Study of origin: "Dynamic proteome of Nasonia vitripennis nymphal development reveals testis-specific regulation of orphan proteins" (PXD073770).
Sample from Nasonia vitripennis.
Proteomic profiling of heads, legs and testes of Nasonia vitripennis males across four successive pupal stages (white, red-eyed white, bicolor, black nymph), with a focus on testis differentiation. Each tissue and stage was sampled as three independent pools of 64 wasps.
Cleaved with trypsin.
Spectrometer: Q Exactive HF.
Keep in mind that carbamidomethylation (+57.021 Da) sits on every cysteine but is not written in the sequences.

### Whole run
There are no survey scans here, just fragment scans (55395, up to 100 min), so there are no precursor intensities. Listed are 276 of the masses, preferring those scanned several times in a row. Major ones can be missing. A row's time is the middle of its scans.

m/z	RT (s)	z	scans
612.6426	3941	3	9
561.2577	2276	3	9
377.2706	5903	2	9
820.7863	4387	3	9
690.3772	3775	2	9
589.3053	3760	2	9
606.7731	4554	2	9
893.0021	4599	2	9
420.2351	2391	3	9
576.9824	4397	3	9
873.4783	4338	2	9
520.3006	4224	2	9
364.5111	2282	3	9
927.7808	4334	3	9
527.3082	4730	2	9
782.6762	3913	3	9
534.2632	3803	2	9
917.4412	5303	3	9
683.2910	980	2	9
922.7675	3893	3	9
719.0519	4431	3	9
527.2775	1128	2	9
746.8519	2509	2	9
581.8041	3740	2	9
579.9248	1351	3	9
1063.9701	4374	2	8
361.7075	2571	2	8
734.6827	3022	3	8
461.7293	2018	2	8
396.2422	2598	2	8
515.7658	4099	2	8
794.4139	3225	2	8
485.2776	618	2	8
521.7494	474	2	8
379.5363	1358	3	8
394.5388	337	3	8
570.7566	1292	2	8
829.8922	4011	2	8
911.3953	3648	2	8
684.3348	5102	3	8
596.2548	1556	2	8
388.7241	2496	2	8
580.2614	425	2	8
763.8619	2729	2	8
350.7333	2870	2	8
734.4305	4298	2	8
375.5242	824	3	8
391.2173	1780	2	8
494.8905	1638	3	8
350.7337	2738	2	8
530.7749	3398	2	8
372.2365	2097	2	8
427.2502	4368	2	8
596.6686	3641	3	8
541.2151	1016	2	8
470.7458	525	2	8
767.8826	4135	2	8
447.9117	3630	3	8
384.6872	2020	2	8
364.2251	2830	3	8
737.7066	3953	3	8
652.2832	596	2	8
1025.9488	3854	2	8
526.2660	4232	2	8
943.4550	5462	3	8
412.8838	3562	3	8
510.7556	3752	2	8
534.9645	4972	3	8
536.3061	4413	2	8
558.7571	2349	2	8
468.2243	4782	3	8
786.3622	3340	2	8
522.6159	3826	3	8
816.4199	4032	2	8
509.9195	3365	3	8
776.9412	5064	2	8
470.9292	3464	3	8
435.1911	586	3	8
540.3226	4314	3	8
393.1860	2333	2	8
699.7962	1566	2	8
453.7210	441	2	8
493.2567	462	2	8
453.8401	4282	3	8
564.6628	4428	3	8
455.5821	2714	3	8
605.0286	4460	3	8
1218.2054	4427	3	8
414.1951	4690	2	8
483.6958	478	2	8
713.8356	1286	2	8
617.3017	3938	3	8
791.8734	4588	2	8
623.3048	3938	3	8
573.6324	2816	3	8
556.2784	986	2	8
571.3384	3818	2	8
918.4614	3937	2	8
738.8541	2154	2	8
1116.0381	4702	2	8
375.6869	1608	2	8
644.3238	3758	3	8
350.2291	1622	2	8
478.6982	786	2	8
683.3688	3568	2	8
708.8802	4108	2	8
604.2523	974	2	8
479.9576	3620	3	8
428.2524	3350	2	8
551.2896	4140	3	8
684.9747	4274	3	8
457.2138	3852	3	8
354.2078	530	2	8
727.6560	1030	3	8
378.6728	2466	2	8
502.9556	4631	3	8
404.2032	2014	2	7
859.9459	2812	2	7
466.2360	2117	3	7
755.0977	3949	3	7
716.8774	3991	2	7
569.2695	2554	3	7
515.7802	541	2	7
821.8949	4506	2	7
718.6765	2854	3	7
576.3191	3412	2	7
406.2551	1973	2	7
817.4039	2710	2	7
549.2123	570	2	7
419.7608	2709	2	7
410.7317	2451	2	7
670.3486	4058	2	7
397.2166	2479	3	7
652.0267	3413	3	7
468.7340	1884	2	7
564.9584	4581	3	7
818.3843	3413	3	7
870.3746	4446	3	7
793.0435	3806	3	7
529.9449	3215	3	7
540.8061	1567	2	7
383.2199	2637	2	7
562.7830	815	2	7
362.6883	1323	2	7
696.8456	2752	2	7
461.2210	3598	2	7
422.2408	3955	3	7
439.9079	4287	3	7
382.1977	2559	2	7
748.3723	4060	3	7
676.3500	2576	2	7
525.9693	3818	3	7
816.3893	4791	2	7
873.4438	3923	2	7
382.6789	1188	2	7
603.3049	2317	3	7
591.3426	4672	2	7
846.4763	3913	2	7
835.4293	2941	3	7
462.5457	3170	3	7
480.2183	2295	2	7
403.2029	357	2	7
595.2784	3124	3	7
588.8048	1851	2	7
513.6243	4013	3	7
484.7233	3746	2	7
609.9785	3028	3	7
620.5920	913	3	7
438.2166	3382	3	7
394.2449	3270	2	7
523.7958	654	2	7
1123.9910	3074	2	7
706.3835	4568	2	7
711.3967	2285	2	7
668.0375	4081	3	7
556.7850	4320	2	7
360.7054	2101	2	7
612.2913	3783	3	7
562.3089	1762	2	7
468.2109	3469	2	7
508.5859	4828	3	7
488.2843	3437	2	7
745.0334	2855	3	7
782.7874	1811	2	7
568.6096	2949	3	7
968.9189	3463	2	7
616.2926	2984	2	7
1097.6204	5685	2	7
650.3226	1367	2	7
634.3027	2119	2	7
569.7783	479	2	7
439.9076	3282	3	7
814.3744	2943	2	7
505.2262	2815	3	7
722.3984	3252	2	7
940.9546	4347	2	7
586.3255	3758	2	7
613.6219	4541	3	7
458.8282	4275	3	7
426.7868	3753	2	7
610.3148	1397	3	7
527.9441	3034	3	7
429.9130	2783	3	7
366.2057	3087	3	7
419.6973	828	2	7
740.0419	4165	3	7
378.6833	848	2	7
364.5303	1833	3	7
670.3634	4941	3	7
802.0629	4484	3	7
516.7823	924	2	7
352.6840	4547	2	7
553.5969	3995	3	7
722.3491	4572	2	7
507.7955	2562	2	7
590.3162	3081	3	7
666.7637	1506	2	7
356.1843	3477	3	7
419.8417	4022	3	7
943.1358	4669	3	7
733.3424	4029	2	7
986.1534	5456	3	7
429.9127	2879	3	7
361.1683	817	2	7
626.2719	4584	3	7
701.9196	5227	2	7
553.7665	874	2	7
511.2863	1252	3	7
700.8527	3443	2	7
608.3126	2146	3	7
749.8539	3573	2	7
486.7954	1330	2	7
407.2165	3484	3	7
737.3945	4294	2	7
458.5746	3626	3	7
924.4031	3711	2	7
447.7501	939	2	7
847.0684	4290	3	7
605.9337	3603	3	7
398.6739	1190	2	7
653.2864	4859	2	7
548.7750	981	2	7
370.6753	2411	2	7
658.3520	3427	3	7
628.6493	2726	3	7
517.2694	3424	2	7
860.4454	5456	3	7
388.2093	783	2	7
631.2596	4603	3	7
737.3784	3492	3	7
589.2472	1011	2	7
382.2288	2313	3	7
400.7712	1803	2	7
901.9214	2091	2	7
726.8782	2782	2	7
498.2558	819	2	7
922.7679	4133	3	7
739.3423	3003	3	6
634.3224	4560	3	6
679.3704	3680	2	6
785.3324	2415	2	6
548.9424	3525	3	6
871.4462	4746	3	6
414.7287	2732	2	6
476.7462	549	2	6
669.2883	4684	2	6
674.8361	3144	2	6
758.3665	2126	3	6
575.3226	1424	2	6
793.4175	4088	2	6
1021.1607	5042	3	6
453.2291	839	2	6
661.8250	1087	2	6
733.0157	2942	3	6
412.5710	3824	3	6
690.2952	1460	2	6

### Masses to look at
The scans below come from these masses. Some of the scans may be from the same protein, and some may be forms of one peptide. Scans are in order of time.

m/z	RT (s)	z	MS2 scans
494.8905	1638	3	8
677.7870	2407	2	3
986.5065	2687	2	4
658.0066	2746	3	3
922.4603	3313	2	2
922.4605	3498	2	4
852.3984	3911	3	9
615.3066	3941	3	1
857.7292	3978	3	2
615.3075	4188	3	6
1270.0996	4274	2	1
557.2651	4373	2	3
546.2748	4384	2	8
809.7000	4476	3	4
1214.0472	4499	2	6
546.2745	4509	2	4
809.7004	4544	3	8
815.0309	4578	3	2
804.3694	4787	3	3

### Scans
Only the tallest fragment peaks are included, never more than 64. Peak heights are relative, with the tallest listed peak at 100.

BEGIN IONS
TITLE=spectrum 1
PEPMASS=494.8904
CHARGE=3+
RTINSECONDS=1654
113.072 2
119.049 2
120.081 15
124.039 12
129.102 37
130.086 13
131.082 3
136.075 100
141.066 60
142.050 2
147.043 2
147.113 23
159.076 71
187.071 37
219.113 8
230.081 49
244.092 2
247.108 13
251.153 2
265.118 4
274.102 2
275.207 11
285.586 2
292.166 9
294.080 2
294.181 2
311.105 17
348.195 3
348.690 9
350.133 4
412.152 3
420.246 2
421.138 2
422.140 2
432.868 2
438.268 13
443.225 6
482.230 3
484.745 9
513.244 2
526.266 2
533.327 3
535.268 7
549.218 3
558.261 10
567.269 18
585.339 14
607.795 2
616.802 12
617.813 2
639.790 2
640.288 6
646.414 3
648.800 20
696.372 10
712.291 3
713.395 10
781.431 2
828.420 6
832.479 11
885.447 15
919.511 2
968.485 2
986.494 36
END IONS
Assignments:
y1 147.11
y2 275.21
y3 438.27
y4 585.34
y5 713.40
y6 828.42
y7 885.45
y7^2 443.23
y8 986.49
y9^2 567.27
y10^2 648.80
y10^3 432.87
b2 187.07
b3 350.13
y1-H2O 129.10
y1-NH3 130.09
y5-NH3 696.37
y5-NH3^2 348.69
y8-H2O 968.49
y8-H2O^2 484.75
y9-CH4SO^2 535.27
y9-H2O^2 558.26
y10-CH4SO^2 616.80
y10-H2O^2 639.79
y10-NH3^2 640.29
a2 159.08
DQ internal 244.09
TGD internal 274.10
YK internal 292.17
YM[+15.9949] internal 311.11
YM[+15.9949]T internal 412.15
M[+15.9949]TGD internal 421.14
immonium F 120.08
immonium Y 136.08
Putative peptide: GEYM[+15.9949]TGDQFYKK
Estimated confidence: 99%
Probable second peptide in the scan: ASGELLTTAK/2 at m/z 495.78, with y4 420.25, y5 533.33, y6 646.41, y8 832.48, y9 919.51

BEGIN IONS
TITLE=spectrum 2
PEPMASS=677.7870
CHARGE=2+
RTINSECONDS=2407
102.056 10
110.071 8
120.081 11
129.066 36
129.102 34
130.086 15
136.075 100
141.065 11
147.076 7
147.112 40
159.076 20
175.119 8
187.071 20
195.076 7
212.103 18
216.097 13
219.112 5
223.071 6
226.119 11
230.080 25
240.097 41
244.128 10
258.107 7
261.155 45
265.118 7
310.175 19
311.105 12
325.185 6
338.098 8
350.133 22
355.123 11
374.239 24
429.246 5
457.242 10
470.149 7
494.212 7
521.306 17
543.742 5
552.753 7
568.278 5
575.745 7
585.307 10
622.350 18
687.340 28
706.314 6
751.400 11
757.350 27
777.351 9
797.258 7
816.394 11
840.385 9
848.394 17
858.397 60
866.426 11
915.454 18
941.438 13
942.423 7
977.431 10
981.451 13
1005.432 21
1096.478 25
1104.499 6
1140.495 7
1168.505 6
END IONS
Relative to scan 1, the neutral mass is about 128.09 Da lighter. The peaks in common include scan 1's b2, b3 and y1. Shifted by that mass: that scan's y3 to 310.18 (y2 here), y4 to 457.24 (y3 here), y5 to 585.31 (y4 here), y7 to 757.35 (y6 here), y8 to 858.40 (y7 here).
Assignments:
y1 147.11
y2 310.18
y3 457.24
y4 585.31
y6 757.35
y7 858.40
y8 1005.43
y9 1168.51
b2 187.07
b3 350.13
y1-H2O 129.10
y1-NH3 130.09
y4-NH3 568.28
y7-H2O 840.39
y8-CH4SO 941.44
y8-H2O^2 494.21
y9-CH4SO 1104.50
y9-H2O^2 575.75
a2 159.08
immonium E 102.06
immonium F 120.08
immonium Y 136.08
Putative peptide: GEYM[+15.9949]TGDQFYK
Estimated confidence: 99%

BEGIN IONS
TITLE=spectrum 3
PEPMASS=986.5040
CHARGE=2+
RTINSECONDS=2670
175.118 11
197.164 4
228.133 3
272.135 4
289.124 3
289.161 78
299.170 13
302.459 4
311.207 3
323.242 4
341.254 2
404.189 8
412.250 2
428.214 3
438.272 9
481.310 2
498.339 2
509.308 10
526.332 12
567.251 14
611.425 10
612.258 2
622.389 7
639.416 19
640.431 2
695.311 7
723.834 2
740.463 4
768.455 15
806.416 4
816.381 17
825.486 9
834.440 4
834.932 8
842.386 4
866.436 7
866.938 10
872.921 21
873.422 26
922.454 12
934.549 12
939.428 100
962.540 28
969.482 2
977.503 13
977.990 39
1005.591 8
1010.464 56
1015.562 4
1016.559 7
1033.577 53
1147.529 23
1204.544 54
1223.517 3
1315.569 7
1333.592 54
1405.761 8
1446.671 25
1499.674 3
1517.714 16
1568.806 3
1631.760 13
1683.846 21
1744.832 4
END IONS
Assignments:
y1 175.12
y2 289.16
y3 404.19
y4 567.25
y5 695.31
y6 842.39
y7 939.43
y8 1010.46
y9 1147.53
y10 1204.54
y11 1333.59
y12 1446.67
y12^2 723.83
y13 1517.71
y14 1631.76
y14^2 816.38
y15 1744.83
y15^2 872.92
y16^2 922.45
b3 341.25
b5 526.33
b6 639.42
b7 768.46
b8 825.49
b9 962.54
b10 1033.58
b13 1405.76
b14 1568.81
b15 1683.85
y2-NH3 272.14
y11-H2O 1315.57
b3-H2O 323.24
b4-NH3 438.27
b5-NH3 509.31
b6-NH3 622.39
b10-H2O 1015.56
b10-NH3 1016.56
a5 498.34
a6 611.43
a7 740.46
a9 934.55
parent-H2O^2 977.50
parent-NH3^2 977.99
LN internal 228.13
LNA internal 299.17
NAIE internal 428.21
y15^2 isotope 873.42
Putative peptide: KVLNAIEGHAPFQYDNR
Estimated confidence: 99%

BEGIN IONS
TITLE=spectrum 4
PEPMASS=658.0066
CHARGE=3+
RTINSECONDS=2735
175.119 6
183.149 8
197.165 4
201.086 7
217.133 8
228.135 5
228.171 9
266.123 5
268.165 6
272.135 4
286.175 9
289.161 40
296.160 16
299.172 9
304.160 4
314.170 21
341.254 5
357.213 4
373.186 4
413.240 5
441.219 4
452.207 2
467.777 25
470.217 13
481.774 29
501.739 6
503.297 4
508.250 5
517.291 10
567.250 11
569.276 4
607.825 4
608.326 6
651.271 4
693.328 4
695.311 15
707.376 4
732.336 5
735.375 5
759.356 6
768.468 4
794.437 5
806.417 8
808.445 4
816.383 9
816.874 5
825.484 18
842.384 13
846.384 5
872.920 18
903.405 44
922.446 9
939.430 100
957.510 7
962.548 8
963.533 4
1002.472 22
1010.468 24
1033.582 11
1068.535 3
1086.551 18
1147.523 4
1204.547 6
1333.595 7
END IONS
Same neutral mass as scan 3, in a different charge state. Recurring here: scan 3's y7, y8, y9, y10, y11, y14^2, y15^2 and y16^2.
Assignments:
y1 175.12
y2 289.16
y4 567.25
y5 695.31
y6 842.38
y7 939.43
y7^2 470.22
y8 1010.47
y9 1147.52
y10 1204.55
y11 1333.60
y13^2 759.36
y14^2 816.38
y15^2 872.92
y16^2 922.45
b2 228.17
b3 341.25
b7 768.47
b8 825.48
b8^2 413.24
b9 962.55
b9^2 481.77
b10 1033.58
b10^2 517.29
y2-NH3 272.14
b8-NH3 808.45
LN internal 228.14
GHA internal 266.12
AIE-H2O internal 296.16
LNA internal 299.17
AIE internal 314.17
PFQ internal 373.19
Putative peptide: KVLNAIEGHAPFQYDNR
Estimated confidence: 99%

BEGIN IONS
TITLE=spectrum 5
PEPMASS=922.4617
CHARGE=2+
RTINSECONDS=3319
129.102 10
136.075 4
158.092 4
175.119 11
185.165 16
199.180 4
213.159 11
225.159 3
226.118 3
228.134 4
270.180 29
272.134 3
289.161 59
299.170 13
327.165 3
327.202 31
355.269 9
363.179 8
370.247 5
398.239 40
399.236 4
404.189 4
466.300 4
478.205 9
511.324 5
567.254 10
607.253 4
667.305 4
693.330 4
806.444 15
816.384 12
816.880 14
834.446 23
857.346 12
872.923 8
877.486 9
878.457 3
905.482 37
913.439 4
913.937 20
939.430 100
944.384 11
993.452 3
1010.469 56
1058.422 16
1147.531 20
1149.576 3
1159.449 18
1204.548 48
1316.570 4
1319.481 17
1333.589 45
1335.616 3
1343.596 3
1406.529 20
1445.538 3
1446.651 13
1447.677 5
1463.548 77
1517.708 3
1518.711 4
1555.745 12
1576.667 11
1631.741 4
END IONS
Relative to scan 3, this peptide measures about 128.08 Da lighter. Shared peaks include that scan's y8, y9, y10, y11, y13, y14, y14^2 and y15^2. Shifted by that mass: that scan's b5 to 398.24 (b4 here), b6 to 511.32 (b5 here), b9 to 834.45 (b8 here), b10 to 905.48 (b9 here), b15 to 1555.75 (b14 here).
Assignments:
y1 175.12
y2 289.16
y3 404.19
y4 567.25
y7 939.43
y8 1010.47
y9 1147.53
y10 1204.55
y11 1333.59
y11^2 667.31
y13 1517.71
y14 1631.74
y14^2 816.38
y15^2 872.92
b2 213.16
b3 327.20
b4 398.24
b5 511.32
b8 834.45
b9 905.48
b14 1555.75
y1-NH3 158.09
y2-NH3 272.13
y11-NH3 1316.57
a2 185.17
a4 370.25
a9 877.49
parent-NH3^2 913.94
LN internal 228.13
LNA internal 299.17
immonium Y 136.08
y14^2 isotope 816.88
y13 isotope 1518.71
Putative peptide: VLNAIEGHAPFQYDNR
Estimated confidence: 99%
Probable second peptide in the scan: VGLIGSCTNSSYEDMGR/2 at m/z 923.41, with b3 270.18, y3 363.18, y4 478.21, y5 607.25, y7 857.35, y9 1058.42, y12 1406.53, y13 1463.55

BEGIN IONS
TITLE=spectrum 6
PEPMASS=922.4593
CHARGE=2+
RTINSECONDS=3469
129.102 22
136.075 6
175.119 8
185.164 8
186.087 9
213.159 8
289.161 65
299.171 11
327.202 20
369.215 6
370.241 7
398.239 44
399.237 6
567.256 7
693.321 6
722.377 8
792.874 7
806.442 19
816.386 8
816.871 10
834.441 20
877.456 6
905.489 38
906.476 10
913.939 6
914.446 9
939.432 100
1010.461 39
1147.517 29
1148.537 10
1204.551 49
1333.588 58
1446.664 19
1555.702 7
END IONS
The same precursor as scan 5, but 2 min later. Recurring here: scan 5's y2, y4, y7, y8, y9, y10, y11 and y14^2.
Assignments:
y1 175.12
y2 289.16
y4 567.26
y7 939.43
y8 1010.46
y9 1147.52
y10 1204.55
y11 1333.59
y12 1446.66
y14^2 816.39
b2 213.16
b3 327.20
b4 398.24
b8 834.44
b9 905.49
a2 185.16
a4 370.24
parent-NH3^2 913.94
NA internal 186.09
LNA internal 299.17
immonium Y 136.08
parent-NH3^2 isotope 914.45
Putative peptide: VLNAIEGHAPFQYDNR
Estimated confidence: 99%

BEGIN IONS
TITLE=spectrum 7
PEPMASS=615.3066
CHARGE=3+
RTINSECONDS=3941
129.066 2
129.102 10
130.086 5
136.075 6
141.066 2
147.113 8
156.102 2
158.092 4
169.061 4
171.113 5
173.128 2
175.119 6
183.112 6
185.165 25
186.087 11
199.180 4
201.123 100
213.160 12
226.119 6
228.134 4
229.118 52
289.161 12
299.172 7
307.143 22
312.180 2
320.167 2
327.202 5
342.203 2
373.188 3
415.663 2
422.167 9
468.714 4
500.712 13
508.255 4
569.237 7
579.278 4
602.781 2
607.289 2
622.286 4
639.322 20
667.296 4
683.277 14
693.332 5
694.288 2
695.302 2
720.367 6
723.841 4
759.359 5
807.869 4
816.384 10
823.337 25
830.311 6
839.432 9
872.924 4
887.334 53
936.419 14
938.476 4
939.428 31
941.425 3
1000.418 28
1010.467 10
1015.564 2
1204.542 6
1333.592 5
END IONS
The same neutral mass as scan 6, in a different charge state, but 8 min later. Recurring here: scan 6's b3, y1, y2, y7, y8, y10, y11 and y14^2.
Assignments:
y1 175.12
y2 289.16
y7 939.43
y8 1010.47
y10 1204.54
y10^2 602.78
y11 1333.59
y11^2 667.30
y12^2 723.84
y13^2 759.36
y14^2 816.38
y15^2 872.92
b2 213.16
b3 327.20
y1-NH3 158.09
y14-NH3^2 807.87
a2 185.17
LNA internal 299.17
PFQ internal 373.19
immonium Y 136.08
Putative peptide: VLNAIEGHAPFQYDNR
Estimated confidence: 99%

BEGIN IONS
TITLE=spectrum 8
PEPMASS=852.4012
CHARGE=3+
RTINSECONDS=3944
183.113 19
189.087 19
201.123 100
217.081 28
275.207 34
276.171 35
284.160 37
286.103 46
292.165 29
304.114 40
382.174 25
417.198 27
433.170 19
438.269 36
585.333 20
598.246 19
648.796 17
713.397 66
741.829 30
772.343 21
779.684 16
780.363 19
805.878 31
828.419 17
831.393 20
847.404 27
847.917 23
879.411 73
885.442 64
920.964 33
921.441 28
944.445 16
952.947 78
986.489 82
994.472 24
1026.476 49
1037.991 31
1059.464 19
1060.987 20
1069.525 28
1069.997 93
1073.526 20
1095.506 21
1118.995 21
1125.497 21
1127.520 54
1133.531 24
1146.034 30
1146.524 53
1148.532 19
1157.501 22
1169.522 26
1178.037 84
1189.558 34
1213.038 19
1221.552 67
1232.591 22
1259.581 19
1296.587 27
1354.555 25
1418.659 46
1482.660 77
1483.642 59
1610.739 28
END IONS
Compared with scan 1, the neutral mass is about 1072.53 Da heavier. Recurring here: that scan's y2, y3, y4, y5, y6, y7, y8 and y10^2. Shifted by that mass: that scan's b2 to 1259.58 (b11 here).
Assignments:
y2 275.21
y3 438.27
y4 585.33
y5 713.40
y6 828.42
y7 885.44
y8 986.49
y9 1133.53
y10 1296.59
y10^2 648.80
y12 1482.66
y12^2 741.83
y13 1610.74
y13^2 805.88
y14^2 879.41
y15^2 952.95
y16^2 1026.48
y17^2 1070.00
y18^2 1127.52
y19^2 1178.04
y20^2 1221.55
b2 201.12
b4 417.20
b9 1073.53
b11 1259.58
b18^2 1059.46
y9-CH4SO 1069.53
y10-CH4SO 1232.59
y12-CH4SO 1418.66
y15-NH3^2 944.45
y17-CH4SO^2 1037.99
y17-H2O^2 1060.99
y18-CH4SO^2 1095.51
y18-NH3^2 1119.00
y19-CH4SO^2 1146.03
y19-NH3^2 1169.52
y20-NH3^2 1213.04
b2-H2O 183.11
b3-H2O 284.16
b7-H2O 780.36
ST internal 189.09
TD internal 217.08
FK internal 276.17
STD-H2O internal 286.10
YK internal 292.17
STD internal 304.11
SFF internal 382.17
Putative peptide: LSTDSFFFKGEYM[+15.9949]TGDQFYKK
Estimated confidence: 99%

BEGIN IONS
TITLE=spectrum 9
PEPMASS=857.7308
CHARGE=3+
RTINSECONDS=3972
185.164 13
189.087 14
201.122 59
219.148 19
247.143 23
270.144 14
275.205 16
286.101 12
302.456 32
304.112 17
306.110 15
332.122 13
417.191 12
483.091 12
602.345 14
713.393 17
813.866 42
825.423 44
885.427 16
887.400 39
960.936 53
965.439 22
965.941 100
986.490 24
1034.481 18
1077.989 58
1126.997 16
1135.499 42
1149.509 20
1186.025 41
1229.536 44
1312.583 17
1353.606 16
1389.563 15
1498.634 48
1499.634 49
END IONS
Against scan 8, the neutral mass is about 15.99 Da heavier. Shared peaks include that scan's b2, b4, y2, y5, y7 and y8. Shifted by that mass, divided by the ion's charge: scan 8's y9 to 1149.51, y10 to 1312.58, y12 to 1498.63, y13^2 to 813.87, y14^2 to 887.40.
Assignments:
y2 275.21
y5 713.39
y7 885.43
y8 986.49
y9 1149.51
y10 1312.58
y12 1498.63
y13^2 813.87
y14^2 887.40
y15^2 960.94
y16^2 1034.48
y17^2 1077.99
y18^2 1135.50
y19^2 1186.03
y20^2 1229.54
b2 201.12
b4 417.19
y18-NH3^2 1127.00
ST internal 189.09
STD-H2O internal 286.10
STD internal 304.11
y12 isotope 1499.63
Putative peptide: LSTDSFFFKGEYM[+31.9898]TGDQFYKK
Estimated confidence: 90%

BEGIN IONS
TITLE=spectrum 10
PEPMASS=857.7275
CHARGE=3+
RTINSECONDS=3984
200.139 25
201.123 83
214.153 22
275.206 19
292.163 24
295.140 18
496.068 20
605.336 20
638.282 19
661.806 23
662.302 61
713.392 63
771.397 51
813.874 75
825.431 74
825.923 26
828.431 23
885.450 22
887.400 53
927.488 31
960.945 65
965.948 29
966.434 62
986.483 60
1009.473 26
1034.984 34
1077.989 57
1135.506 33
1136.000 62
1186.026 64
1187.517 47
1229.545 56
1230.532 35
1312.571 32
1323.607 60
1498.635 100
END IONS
Same precursor as scan 9 and at about the same time. Recurring here: scan 9's y12, y13^2, y14^2, y15^2, y17^2, y18^2, y19^2 and y20^2.
Assignments:
y2 275.21
y5 713.39
y6 828.43
y7 885.45
y8 986.48
y10 1312.57
y12 1498.64
y13^2 813.87
y14^2 887.40
y15^2 960.95
y17^2 1077.99
y18^2 1135.51
y19^2 1186.03
y20^2 1229.55
b2 201.12
YK internal 292.16
FF internal 295.14
y18^2 isotope 1136.00
Putative peptide: LSTDSFFFKGEYM[+31.9898]TGDQFYKK
Estimated confidence: 85%

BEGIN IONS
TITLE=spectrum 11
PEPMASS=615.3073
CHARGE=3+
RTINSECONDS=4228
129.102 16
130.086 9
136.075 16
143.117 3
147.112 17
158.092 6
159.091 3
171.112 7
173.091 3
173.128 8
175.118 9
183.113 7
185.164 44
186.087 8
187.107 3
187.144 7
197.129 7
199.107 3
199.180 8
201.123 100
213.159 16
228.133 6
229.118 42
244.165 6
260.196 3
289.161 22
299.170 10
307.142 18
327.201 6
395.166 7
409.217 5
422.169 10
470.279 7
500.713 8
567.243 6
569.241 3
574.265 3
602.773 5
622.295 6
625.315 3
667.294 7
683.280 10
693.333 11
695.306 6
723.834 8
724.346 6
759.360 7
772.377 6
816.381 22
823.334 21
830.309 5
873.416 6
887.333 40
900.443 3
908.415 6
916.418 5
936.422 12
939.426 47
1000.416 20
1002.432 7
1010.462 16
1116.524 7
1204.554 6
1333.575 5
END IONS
The same precursor as scan 7, but 5 min later. Recurring here: that scan's y8, y10, y10^2, y11, y11^2, y12^2, y13^2 and y14^2.
Assignments:
y1 175.12
y2 289.16
y4 567.24
y5 695.31
y7 939.43
y8 1010.46
y9^2 574.27
y10 1204.55
y10^2 602.77
y11 1333.58
y11^2 667.29
y12^2 723.83
y13^2 759.36
y14^2 816.38
b2 213.16
b3 327.20
y1-NH3 158.09
b8-NH3^2 409.22
a2 185.16
LNA internal 299.17
EGHA internal 395.17
immonium Y 136.08
Putative peptide: VLNAIEGHAPFQYDNR
Estimated confidence: 99%

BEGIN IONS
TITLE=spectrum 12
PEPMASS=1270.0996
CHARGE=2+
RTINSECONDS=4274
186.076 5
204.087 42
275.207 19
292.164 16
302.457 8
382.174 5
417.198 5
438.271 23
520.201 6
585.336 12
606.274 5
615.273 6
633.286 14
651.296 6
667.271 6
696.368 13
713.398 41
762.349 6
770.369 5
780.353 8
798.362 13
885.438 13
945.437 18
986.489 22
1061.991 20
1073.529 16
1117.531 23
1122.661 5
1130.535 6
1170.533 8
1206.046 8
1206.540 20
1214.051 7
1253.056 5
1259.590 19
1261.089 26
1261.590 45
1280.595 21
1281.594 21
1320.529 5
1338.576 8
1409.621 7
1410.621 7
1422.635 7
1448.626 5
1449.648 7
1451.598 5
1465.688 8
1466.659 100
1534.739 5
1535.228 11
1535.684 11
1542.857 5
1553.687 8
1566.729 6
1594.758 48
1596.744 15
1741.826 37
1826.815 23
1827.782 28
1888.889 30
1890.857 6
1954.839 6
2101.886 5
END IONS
Relative to scan 8, this peptide measures about 16.00 Da lighter. The peaks in common include scan 8's b9, b11, y2, y3, y4, y5, y7 and y8. Shifted by that mass, divided by the ion's charge: that scan's y9 to 1117.53, y10 to 1280.60, y12 to 1466.66, y13 to 1594.76, y17^2 to 1061.99.
Assignments:
y2 275.21
y3 438.27
y4 585.34
y5 713.40
y7 885.44
y8 986.49
y9 1117.53
y10 1280.60
y11 1409.62
y12 1466.66
y13 1594.76
y14 1741.83
y15 1888.89
y17^2 1061.99
b4 417.20
b6 651.30
b7 798.36
b8 945.44
b9 1073.53
b10 1130.54
b11 1259.59
b12 1422.64
b13 1553.69
b16 1826.82
b17 1954.84
b18 2101.89
y5-NH3 696.37
y12-H2O 1448.63
y12-NH3 1449.65
b6-H2O 633.29
b7-H2O 780.35
b13-H2O 1535.68
a7 770.37
parent-H2O^2 1261.09
parent-NH3^2 1261.59
YK internal 292.16
SFF internal 382.17
y10 isotope 1281.59
y11 isotope 1410.62
Putative peptide: LSTDSFFFKGEYMTGDQFYKK
Estimated confidence: 99%

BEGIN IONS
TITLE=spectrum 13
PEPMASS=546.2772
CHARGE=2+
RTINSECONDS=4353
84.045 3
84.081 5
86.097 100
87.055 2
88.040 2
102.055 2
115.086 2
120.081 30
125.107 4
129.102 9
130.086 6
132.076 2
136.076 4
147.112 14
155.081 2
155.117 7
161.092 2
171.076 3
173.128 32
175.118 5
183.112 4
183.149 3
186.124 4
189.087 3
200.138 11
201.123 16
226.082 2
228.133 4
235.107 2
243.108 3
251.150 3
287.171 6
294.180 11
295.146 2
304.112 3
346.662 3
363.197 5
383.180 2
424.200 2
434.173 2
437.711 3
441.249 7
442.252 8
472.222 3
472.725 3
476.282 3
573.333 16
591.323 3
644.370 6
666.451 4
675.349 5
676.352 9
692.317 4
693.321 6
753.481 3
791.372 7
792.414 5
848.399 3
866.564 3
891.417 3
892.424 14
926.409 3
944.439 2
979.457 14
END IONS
Against scan 12, the neutral mass is about 1447.64 Da lighter. Shifted by that mass: that scan's y13 to 147.11 (y1 here), y14 to 294.18 (y2 here), y15 to 441.25 (y3 here).
Assignments:
y1 147.11
y2 294.18
y3 441.25
y5 675.35
y7 891.42
b2 201.12
y1-H2O 129.10
y1-NH3 130.09
b2-H2O 183.11
a2 173.13
ST-CO internal 161.09
ST-H2O internal 171.08
ST internal 189.09
SF internal 235.11
STD internal 304.11
immonium K-NH3 84.08
immonium L/I 86.10
immonium D 88.04
immonium F 120.08
Putative peptide: LSTDSFFFK
Estimated confidence: 90%

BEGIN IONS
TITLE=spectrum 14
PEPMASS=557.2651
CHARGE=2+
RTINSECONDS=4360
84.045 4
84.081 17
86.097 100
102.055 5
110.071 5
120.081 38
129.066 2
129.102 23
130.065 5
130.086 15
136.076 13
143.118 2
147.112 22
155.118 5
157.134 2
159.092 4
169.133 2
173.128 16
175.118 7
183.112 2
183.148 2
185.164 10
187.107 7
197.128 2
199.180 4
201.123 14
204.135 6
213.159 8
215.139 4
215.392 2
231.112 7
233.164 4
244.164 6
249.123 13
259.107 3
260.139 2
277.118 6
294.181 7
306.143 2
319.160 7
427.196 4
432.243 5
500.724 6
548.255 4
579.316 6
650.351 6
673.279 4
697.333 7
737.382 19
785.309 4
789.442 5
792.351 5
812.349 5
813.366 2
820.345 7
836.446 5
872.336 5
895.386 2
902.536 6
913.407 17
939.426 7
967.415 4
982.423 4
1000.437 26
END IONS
Against scan 13, this peptide measures about 21.98 Da heavier. The peaks in common include scan 13's b2, y1 and y2. Shifted by that mass: scan 13's y7 to 913.41.
Assignments:
y1 147.11
y2 294.18
y6 812.35
y7 913.41
y8 1000.44
y8^2 500.72
b2 201.12
b6 673.28
b7 820.35
b8 967.42
y1-H2O 129.10
y1-NH3 130.09
y7-H2O 895.39
y8-H2O 982.42
b2-H2O 183.11
a2 173.13
a7 792.35
a8 939.43
parent-H2O^2 548.26
immonium K-NH3 84.08
immonium L/I 86.10
immonium F 120.08
Putative peptide: LSTDSFFFK with a sodium ion in place of a proton (+21.982 Da); the site is not settled
Estimated confidence: 90%

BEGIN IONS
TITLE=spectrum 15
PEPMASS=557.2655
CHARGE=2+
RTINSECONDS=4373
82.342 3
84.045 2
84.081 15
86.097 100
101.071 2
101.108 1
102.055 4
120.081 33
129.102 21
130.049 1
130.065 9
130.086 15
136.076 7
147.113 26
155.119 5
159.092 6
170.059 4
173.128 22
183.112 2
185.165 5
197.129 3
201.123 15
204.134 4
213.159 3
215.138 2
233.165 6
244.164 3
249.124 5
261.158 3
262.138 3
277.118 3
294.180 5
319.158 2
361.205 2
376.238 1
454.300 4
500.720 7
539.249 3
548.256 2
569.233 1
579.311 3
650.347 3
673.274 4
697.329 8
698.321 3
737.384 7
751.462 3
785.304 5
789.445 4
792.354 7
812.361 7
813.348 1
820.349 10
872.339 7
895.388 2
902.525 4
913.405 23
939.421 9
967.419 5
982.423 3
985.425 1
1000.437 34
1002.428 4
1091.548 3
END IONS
The same precursor as scan 14 and at about the same time. The peaks in common include scan 14's b7, b8, y1, y2, y6, y7, y8 and y8^2.
Assignments:
y1 147.11
y2 294.18
y6 812.36
y7 913.41
y8 1000.44
y8^2 500.72
b2 201.12
b6 673.27
b7 820.35
b8 967.42
y1-H2O 129.10
y1-NH3 130.09
y7-H2O 895.39
y8-H2O 982.42
b2-H2O 183.11
a2 173.13
a7 792.35
a8 939.42
parent-H2O^2 548.26
immonium K-NH3 84.08
immonium L/I 86.10
immonium K 101.11
immonium F 120.08
Putative peptide: LSTDSFFFK and a sodium ion in place of a proton (+21.982 Da), position not fixed by the fragments
Estimated confidence: 90%

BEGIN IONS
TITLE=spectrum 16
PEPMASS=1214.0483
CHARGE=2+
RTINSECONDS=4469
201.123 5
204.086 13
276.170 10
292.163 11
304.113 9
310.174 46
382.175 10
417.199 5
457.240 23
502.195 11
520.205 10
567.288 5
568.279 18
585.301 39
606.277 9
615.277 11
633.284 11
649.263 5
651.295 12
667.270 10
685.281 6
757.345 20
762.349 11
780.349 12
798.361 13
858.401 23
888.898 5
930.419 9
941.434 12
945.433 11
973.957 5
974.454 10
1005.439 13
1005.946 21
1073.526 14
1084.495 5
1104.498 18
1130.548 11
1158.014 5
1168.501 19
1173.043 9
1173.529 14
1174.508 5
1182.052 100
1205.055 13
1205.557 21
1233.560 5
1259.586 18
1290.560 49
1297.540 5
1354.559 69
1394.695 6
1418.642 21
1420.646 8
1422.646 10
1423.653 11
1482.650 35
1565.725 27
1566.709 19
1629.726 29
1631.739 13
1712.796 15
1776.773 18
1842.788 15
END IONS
Compared with scan 8, the neutral mass is about 128.10 Da lighter. The peaks in common include scan 8's b2, b4, b9 and b11. Shifted by that mass: scan 8's y3 to 310.17 (y2 here), y4 to 457.24 (y3 here), y5 to 585.30 (y4 here), y7 to 757.35 (y6 here), y8 to 858.40 (y7 here).
Assignments:
y2 310.17
y3 457.24
y4 585.30
y6 757.35
y7 858.40
y8 1005.44
y9 1168.50
y10 1297.54
y10^2 649.26
y11 1354.56
y12 1482.65
y13 1629.73
y14 1776.77
y14^2 888.90
y16^2 1005.95
b2 201.12
b4 417.20
b6 651.30
b7 798.36
b8 945.43
b9 1073.53
b10 1130.55
b11 1259.59
b12 1422.65
b16 1842.79
y2-H2O 292.16
y4-H2O 567.29
y4-NH3 568.28
y8-CH4SO 941.43
y9-CH4SO 1104.50
y11-CH4SO 1290.56
y13-CH4SO 1565.73
y14-CH4SO 1712.80
b6-H2O 633.28
b7-H2O 780.35
parent-H2O^2 1205.06
FK internal 276.17
STD internal 304.11
SFF internal 382.18
parent-H2O^2 isotope 1205.56
b12 isotope 1423.65
Putative peptide: LSTDSFFFKGEYM[+15.9949]TGDQFYK
Estimated confidence: 99%

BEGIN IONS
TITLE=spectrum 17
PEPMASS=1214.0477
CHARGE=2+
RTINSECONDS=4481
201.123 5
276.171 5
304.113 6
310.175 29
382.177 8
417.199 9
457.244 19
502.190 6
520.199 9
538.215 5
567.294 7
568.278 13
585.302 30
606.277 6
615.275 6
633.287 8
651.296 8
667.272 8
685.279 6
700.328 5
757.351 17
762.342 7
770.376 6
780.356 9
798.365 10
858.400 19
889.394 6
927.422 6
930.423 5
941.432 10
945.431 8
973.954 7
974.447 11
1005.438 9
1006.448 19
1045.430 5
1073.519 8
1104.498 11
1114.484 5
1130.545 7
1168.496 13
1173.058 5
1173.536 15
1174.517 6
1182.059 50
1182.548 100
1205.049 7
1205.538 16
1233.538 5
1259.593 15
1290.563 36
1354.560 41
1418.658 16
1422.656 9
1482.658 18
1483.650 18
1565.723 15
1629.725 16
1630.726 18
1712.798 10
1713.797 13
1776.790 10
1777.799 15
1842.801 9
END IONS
The same precursor as scan 16 and at about the same time. Shared peaks include that scan's y6, y7, y8, y9, y11, y12, y13 and y14.
Assignments:
y2 310.18
y3 457.24
y4 585.30
y5 700.33
y6 757.35
y7 858.40
y8 1005.44
y9 1168.50
y11 1354.56
y12 1482.66
y13 1629.73
y14 1776.79
b2 201.12
b4 417.20
b6 651.30
b7 798.37
b8 945.43
b10 1130.55
b11 1259.59
b12 1422.66
b16 1842.80
y4-H2O 567.29
y4-NH3 568.28
y8-CH4SO 941.43
y9-CH4SO 1104.50
y10-CH4SO 1233.54
y11-CH4SO 1290.56
y12-CH4SO 1418.66
y13-CH4SO 1565.72
y14-CH4SO 1712.80
b6-H2O 633.29
b7-H2O 780.36
b8-H2O 927.42
a7 770.38
parent-H2O^2 1205.05
parent-NH3^2 1205.54
FK internal 276.17
STD internal 304.11
SFF internal 382.18
y12 isotope 1483.65
y13 isotope 1630.73
y14-CH4SO isotope 1713.80
y14 isotope 1777.80
Putative peptide: LSTDSFFFKGEYM[+15.9949]TGDQFYK
Estimated confidence: 99%

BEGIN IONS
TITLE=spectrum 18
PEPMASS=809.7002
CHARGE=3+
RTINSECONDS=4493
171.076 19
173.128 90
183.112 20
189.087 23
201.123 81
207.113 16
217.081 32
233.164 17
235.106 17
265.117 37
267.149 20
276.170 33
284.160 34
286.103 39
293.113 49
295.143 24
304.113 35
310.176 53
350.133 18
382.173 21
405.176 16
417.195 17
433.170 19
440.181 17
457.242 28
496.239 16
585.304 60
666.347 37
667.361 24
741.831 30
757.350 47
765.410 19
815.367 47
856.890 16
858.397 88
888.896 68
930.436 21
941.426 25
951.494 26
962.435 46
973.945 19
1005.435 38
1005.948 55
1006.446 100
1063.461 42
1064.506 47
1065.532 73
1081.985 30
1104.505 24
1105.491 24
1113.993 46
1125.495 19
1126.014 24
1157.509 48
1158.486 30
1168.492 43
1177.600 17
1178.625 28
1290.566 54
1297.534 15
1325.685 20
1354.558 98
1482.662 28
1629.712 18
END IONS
The same neutral mass as scan 17, at another charge and at about the same time. The peaks in common include that scan's y4, y6, y7, y8, y9, y11, y12 and y13.
Assignments:
y2 310.18
y3 457.24
y4 585.30
y6 757.35
y7 858.40
y8 1005.44
y9 1168.49
y10 1297.53
y11 1354.56
y12 1482.66
y12^2 741.83
y13 1629.71
y13^2 815.37
y14^2 888.90
y15^2 962.44
y16^2 1005.95
y17^2 1063.46
y18^2 1113.99
y19^2 1157.51
b2 201.12
b4 417.20
y11-CH4SO 1290.57
y15-CH4SO^2 930.44
y16-CH4SO^2 973.95
y18-CH4SO^2 1081.99
y19-CH4SO^2 1125.50
b2-H2O 183.11
b3-H2O 284.16
a2 173.13
ST-H2O internal 171.08
ST internal 189.09
SF-CO internal 207.11
TD internal 217.08
SF internal 235.11
FF-CO internal 267.15
FK internal 276.17
STD-H2O internal 286.10
FF internal 295.14
STD internal 304.11
DSF internal 350.13
SFF internal 382.17
y16^2 isotope 1006.45
Putative peptide: LSTDSFFFKGEYM[+15.9949]TGDQFYK
Estimated confidence: 99%
Probable second peptide in the scan: EYFINNAVAVDSFK/2 at m/z 808.90, with b2 293.11, b3 440.18, y4 496.24, y6 666.35, y7 765.41

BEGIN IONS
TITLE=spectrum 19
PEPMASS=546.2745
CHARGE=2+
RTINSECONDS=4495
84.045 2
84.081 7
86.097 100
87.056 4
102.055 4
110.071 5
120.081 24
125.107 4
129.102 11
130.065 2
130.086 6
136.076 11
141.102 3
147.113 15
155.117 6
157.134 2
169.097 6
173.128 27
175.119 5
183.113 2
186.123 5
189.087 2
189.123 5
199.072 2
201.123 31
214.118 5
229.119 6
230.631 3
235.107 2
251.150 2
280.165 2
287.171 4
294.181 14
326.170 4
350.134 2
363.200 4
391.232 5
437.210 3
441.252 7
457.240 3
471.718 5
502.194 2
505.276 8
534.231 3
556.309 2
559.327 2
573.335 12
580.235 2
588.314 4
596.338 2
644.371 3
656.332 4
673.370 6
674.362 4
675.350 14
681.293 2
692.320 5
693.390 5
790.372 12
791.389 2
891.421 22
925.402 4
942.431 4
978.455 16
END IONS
Same precursor as scan 13, but 2 min later. Recurring here: that scan's b2, y1, y2, y3, y5 and y7.
Assignments:
y1 147.11
y2 294.18
y3 441.25
y4 588.31
y5 675.35
y6 790.37
y7 891.42
y8 978.46
b2 201.12
y1-H2O 129.10
y1-NH3 130.09
y7-H2O^2 437.21
b2-H2O 183.11
a2 173.13
ST internal 189.09
SF internal 235.11
DSF internal 350.13
immonium K-NH3 84.08
immonium L/I 86.10
immonium F 120.08
Putative peptide: LSTDSFFFK
Estimated confidence: 99%

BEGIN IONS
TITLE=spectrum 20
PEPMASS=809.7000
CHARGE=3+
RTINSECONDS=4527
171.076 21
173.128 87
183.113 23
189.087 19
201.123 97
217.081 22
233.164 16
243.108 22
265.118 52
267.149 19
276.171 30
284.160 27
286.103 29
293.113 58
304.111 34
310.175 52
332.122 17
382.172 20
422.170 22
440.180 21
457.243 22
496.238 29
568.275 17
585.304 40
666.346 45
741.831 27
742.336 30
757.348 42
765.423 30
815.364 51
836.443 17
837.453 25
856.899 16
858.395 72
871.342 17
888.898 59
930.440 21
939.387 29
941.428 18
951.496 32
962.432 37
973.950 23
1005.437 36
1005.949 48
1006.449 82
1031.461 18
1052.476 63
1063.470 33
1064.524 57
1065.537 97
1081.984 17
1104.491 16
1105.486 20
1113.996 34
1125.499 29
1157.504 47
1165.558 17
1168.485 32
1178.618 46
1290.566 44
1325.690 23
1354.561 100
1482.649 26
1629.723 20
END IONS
Same precursor as scan 18. Recurring here: that scan's y13, y13^2, y14^2, y15^2, y16^2, y17^2, y18^2 and y19^2.
Assignments:
y2 310.18
y3 457.24
y4 585.30
y6 757.35
y7 858.40
y8 1005.44
y9 1168.49
y11 1354.56
y12 1482.65
y12^2 741.83
y13 1629.72
y13^2 815.36
y14^2 888.90
y15^2 962.43
y16^2 1005.95
y17^2 1063.47
y18^2 1114.00
y19^2 1157.50
b2 201.12
y4-NH3 568.28
y8-CH4SO 941.43
y9-CH4SO 1104.49
y11-CH4SO 1290.57
y14-CH4SO^2 856.90
y15-CH4SO^2 930.44
y16-CH4SO^2 973.95
y17-CH4SO^2 1031.46
y18-CH4SO^2 1081.98
y18-NH3^2 1105.49
y19-CH4SO^2 1125.50
b2-H2O 183.11
b3-H2O 284.16
a2 173.13
ST-H2O internal 171.08
ST internal 189.09
TD internal 217.08
EY-CO internal 265.12
FK internal 276.17
STD-H2O internal 286.10
EY internal 293.11
STD internal 304.11
SFF internal 382.17
y12^2 isotope 742.34
y16^2 isotope 1006.45
Putative peptide: LSTDSFFFKGEYM[+15.9949]TGDQFYK
Estimated confidence: 99%

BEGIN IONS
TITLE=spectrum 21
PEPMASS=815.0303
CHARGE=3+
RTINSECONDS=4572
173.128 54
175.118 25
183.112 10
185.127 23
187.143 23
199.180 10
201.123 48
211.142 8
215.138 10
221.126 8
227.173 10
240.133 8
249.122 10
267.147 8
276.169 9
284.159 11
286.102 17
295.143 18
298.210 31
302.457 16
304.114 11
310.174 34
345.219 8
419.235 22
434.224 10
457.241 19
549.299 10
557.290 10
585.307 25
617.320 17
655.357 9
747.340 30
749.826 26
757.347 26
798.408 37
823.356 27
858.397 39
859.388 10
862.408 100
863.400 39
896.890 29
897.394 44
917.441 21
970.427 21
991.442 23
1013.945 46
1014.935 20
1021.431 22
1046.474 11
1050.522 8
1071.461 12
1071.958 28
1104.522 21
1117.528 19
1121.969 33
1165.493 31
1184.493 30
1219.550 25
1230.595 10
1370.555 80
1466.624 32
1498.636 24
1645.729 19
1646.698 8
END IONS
Against scan 10, the neutral mass is about 128.09 Da lighter. The peaks in common include that scan's b2. Moved by the same mass: scan 10's y5 to 585.31 (y4 here), y7 to 757.35 (y6 here), y8 to 858.40 (y7 here), y10 to 1184.49 (y9 here), y12 to 1370.56 (y11 here).
Assignments:
y2 310.17
y3 457.24
y4 585.31
y6 757.35
y7 858.40
y8 1021.43
y9 1184.49
y11 1370.56
y12 1498.64
y12^2 749.83
y13 1645.73
y13^2 823.36
y14^2 896.89
y15^2 970.43
y16^2 1013.95
y17^2 1071.46
y18^2 1121.97
y19^2 1165.49
b2 201.12
b2-H2O 183.11
b3-H2O 284.16
a2 173.13
FF-CO internal 267.15
FK internal 276.17
STD-H2O internal 286.10
FF internal 295.14
STD internal 304.11
y14^2 isotope 897.39
y17^2 isotope 1071.96
Putative peptide: LSTDSFFFKGEYM[+31.9898]TGDQFYK
Estimated confidence: 90%

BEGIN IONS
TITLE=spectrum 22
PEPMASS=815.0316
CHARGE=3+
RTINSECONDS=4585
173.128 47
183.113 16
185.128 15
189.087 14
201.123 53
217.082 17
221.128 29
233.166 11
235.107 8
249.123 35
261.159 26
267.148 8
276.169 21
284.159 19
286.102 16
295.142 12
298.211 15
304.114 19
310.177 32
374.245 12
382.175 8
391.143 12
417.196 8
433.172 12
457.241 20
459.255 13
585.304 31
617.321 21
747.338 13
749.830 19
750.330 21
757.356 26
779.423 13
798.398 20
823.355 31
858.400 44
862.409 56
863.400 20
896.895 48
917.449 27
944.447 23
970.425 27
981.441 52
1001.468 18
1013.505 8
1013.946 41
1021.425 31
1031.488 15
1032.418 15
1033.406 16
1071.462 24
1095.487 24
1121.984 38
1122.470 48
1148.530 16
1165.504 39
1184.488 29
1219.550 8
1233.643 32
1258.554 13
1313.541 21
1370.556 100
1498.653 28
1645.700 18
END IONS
The same precursor as scan 21 and at about the same time. Shared peaks include that scan's y13, y13^2, y14^2, y15^2, y16^2, y17^2, y18^2 and y19^2.
Assignments:
y2 310.18
y3 457.24
y4 585.30
y6 757.36
y7 858.40
y8 1021.43
y9 1184.49
y10 1313.54
y11 1370.56
y12 1498.65
y12^2 749.83
y13 1645.70
y13^2 823.36
y14^2 896.90
y15^2 970.43
y16^2 1013.95
y17^2 1071.46
y18^2 1121.98
y19^2 1165.50
b2 201.12
b4 417.20
b2-H2O 183.11
b3-H2O 284.16
a2 173.13
ST internal 189.09
TD internal 217.08
SF internal 235.11
FF-CO internal 267.15
FK internal 276.17
STD-H2O internal 286.10
FF internal 295.14
STD internal 304.11
SFF internal 382.18
STDS internal 391.14
y12^2 isotope 750.33
Putative peptide: LSTDSFFFKGEYM[+31.9898]TGDQFYK
Estimated confidence: 90%

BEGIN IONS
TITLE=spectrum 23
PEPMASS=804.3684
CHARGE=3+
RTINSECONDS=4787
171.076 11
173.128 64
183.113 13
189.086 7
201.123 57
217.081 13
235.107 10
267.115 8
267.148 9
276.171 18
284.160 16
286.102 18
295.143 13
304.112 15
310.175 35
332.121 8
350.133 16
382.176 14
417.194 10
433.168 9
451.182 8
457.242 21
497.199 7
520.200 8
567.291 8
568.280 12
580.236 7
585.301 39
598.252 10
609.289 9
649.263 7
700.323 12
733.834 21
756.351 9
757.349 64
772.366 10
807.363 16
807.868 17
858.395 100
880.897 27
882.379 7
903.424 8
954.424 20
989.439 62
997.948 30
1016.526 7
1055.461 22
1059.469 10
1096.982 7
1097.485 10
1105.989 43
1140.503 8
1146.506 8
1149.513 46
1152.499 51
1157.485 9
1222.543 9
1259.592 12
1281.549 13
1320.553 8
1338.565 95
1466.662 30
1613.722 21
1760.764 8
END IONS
Against scan 20, the neutral mass is about 15.99 Da lighter. The peaks in common include that scan's b2, y2, y3, y4, y6 and y7. Shifted by that mass, divided by the ion's charge: scan 20's y8 to 989.44, y9 to 1152.50, y11 to 1338.57, y12 to 1466.66, y12^2 to 733.83.
Assignments:
y2 310.18
y3 457.24
y4 585.30
y5 700.32
y6 757.35
y7 858.40
y8 989.44
y9 1152.50
y10 1281.55
y11 1338.57
y12 1466.66
y12^2 733.83
y13 1613.72
y13^2 807.36
y14^2 880.90
y15^2 954.42
y16^2 997.95
y17^2 1055.46
y18^2 1105.99
y19^2 1149.51
b2 201.12
b4 417.19
b11 1259.59
y4-H2O 567.29
y4-NH3 568.28
y11-H2O 1320.55
y18-H2O^2 1096.98
y18-NH3^2 1097.49
y19-H2O^2 1140.50
b2-H2O 183.11
b3-H2O 284.16
a2 173.13
ST-H2O internal 171.08
ST internal 189.09
TD internal 217.08
SF internal 235.11
FF-CO internal 267.15
FK internal 276.17
STD-H2O internal 286.10
FF internal 295.14
STD internal 304.11
DSF-H2O internal 332.12
DSF internal 350.13
SFF internal 382.18
TDSF internal 451.18
DSFF internal 497.20
y13^2 isotope 807.87
Putative peptide: LSTDSFFFKGEYMTGDQFYK
Estimated confidence: 99%

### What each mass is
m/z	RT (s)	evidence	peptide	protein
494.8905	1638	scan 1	GEYM[+15.9949]TGDQFYKK	Uncharacterized protein (A0A7M7IX93)
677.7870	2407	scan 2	GEYM[+15.9949]TGDQFYK	Uncharacterized protein (A0A7M7IX93)
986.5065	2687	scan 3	KVLNAIEGHAPFQYDNR	Uncharacterized protein (A0A7M7IX93)
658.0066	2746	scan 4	KVLNAIEGHAPFQYDNR	Uncharacterized protein (A0A7M7IX93)
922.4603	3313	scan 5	VLNAIEGHAPFQYDNR	Uncharacterized protein (A0A7M7IX93)
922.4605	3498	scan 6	VLNAIEGHAPFQYDNR	Uncharacterized protein (A0A7M7IX93)
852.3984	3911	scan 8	LSTDSFFFKGEYM[+15.9949]TGDQFYKK	Uncharacterized protein (A0A7M7IX93)
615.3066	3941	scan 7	VLNAIEGHAPFQYDNR	Uncharacterized protein (A0A7M7IX93)
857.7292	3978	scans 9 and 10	LSTDSFFFKGEYM[+31.9898]TGDQFYKK	Uncharacterized protein (A0A7M7IX93)
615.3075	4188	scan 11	VLNAIEGHAPFQYDNR	Uncharacterized protein (A0A7M7IX93)
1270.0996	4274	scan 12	LSTDSFFFKGEYMTGDQFYKK	Uncharacterized protein (A0A7M7IX93)
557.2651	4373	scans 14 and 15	LSTDSFFFK plus a sodium ion in place of a proton (+21.982 Da), site not determined	Uncharacterized protein (A0A7M7IX93)
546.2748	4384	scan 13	LSTDSFFFK	Uncharacterized protein (A0A7M7IX93)
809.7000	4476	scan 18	LSTDSFFFKGEYM[+15.9949]TGDQFYK	Uncharacterized protein (A0A7M7IX93)
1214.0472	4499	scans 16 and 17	LSTDSFFFKGEYM[+15.9949]TGDQFYK	Uncharacterized protein (A0A7M7IX93)
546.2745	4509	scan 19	LSTDSFFFK	Uncharacterized protein (A0A7M7IX93)
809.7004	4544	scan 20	LSTDSFFFKGEYM[+15.9949]TGDQFYK	Uncharacterized protein (A0A7M7IX93)
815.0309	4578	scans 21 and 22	LSTDSFFFKGEYM[+31.9898]TGDQFYK	Uncharacterized protein (A0A7M7IX93)
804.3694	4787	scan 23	LSTDSFFFKGEYMTGDQFYK	Uncharacterized protein (A0A7M7IX93)

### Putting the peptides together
- Scans 1, 2, 3, 4, 5, 6, 7, 8, 9, 10, 11, 12, 13, 14, 15, 16, 17, 18, 19, 20, 21, 22 and 23: 7 peptides of Uncharacterized protein (A0A7M7IX93). These scans cover residues 573-609 of its 698 residues.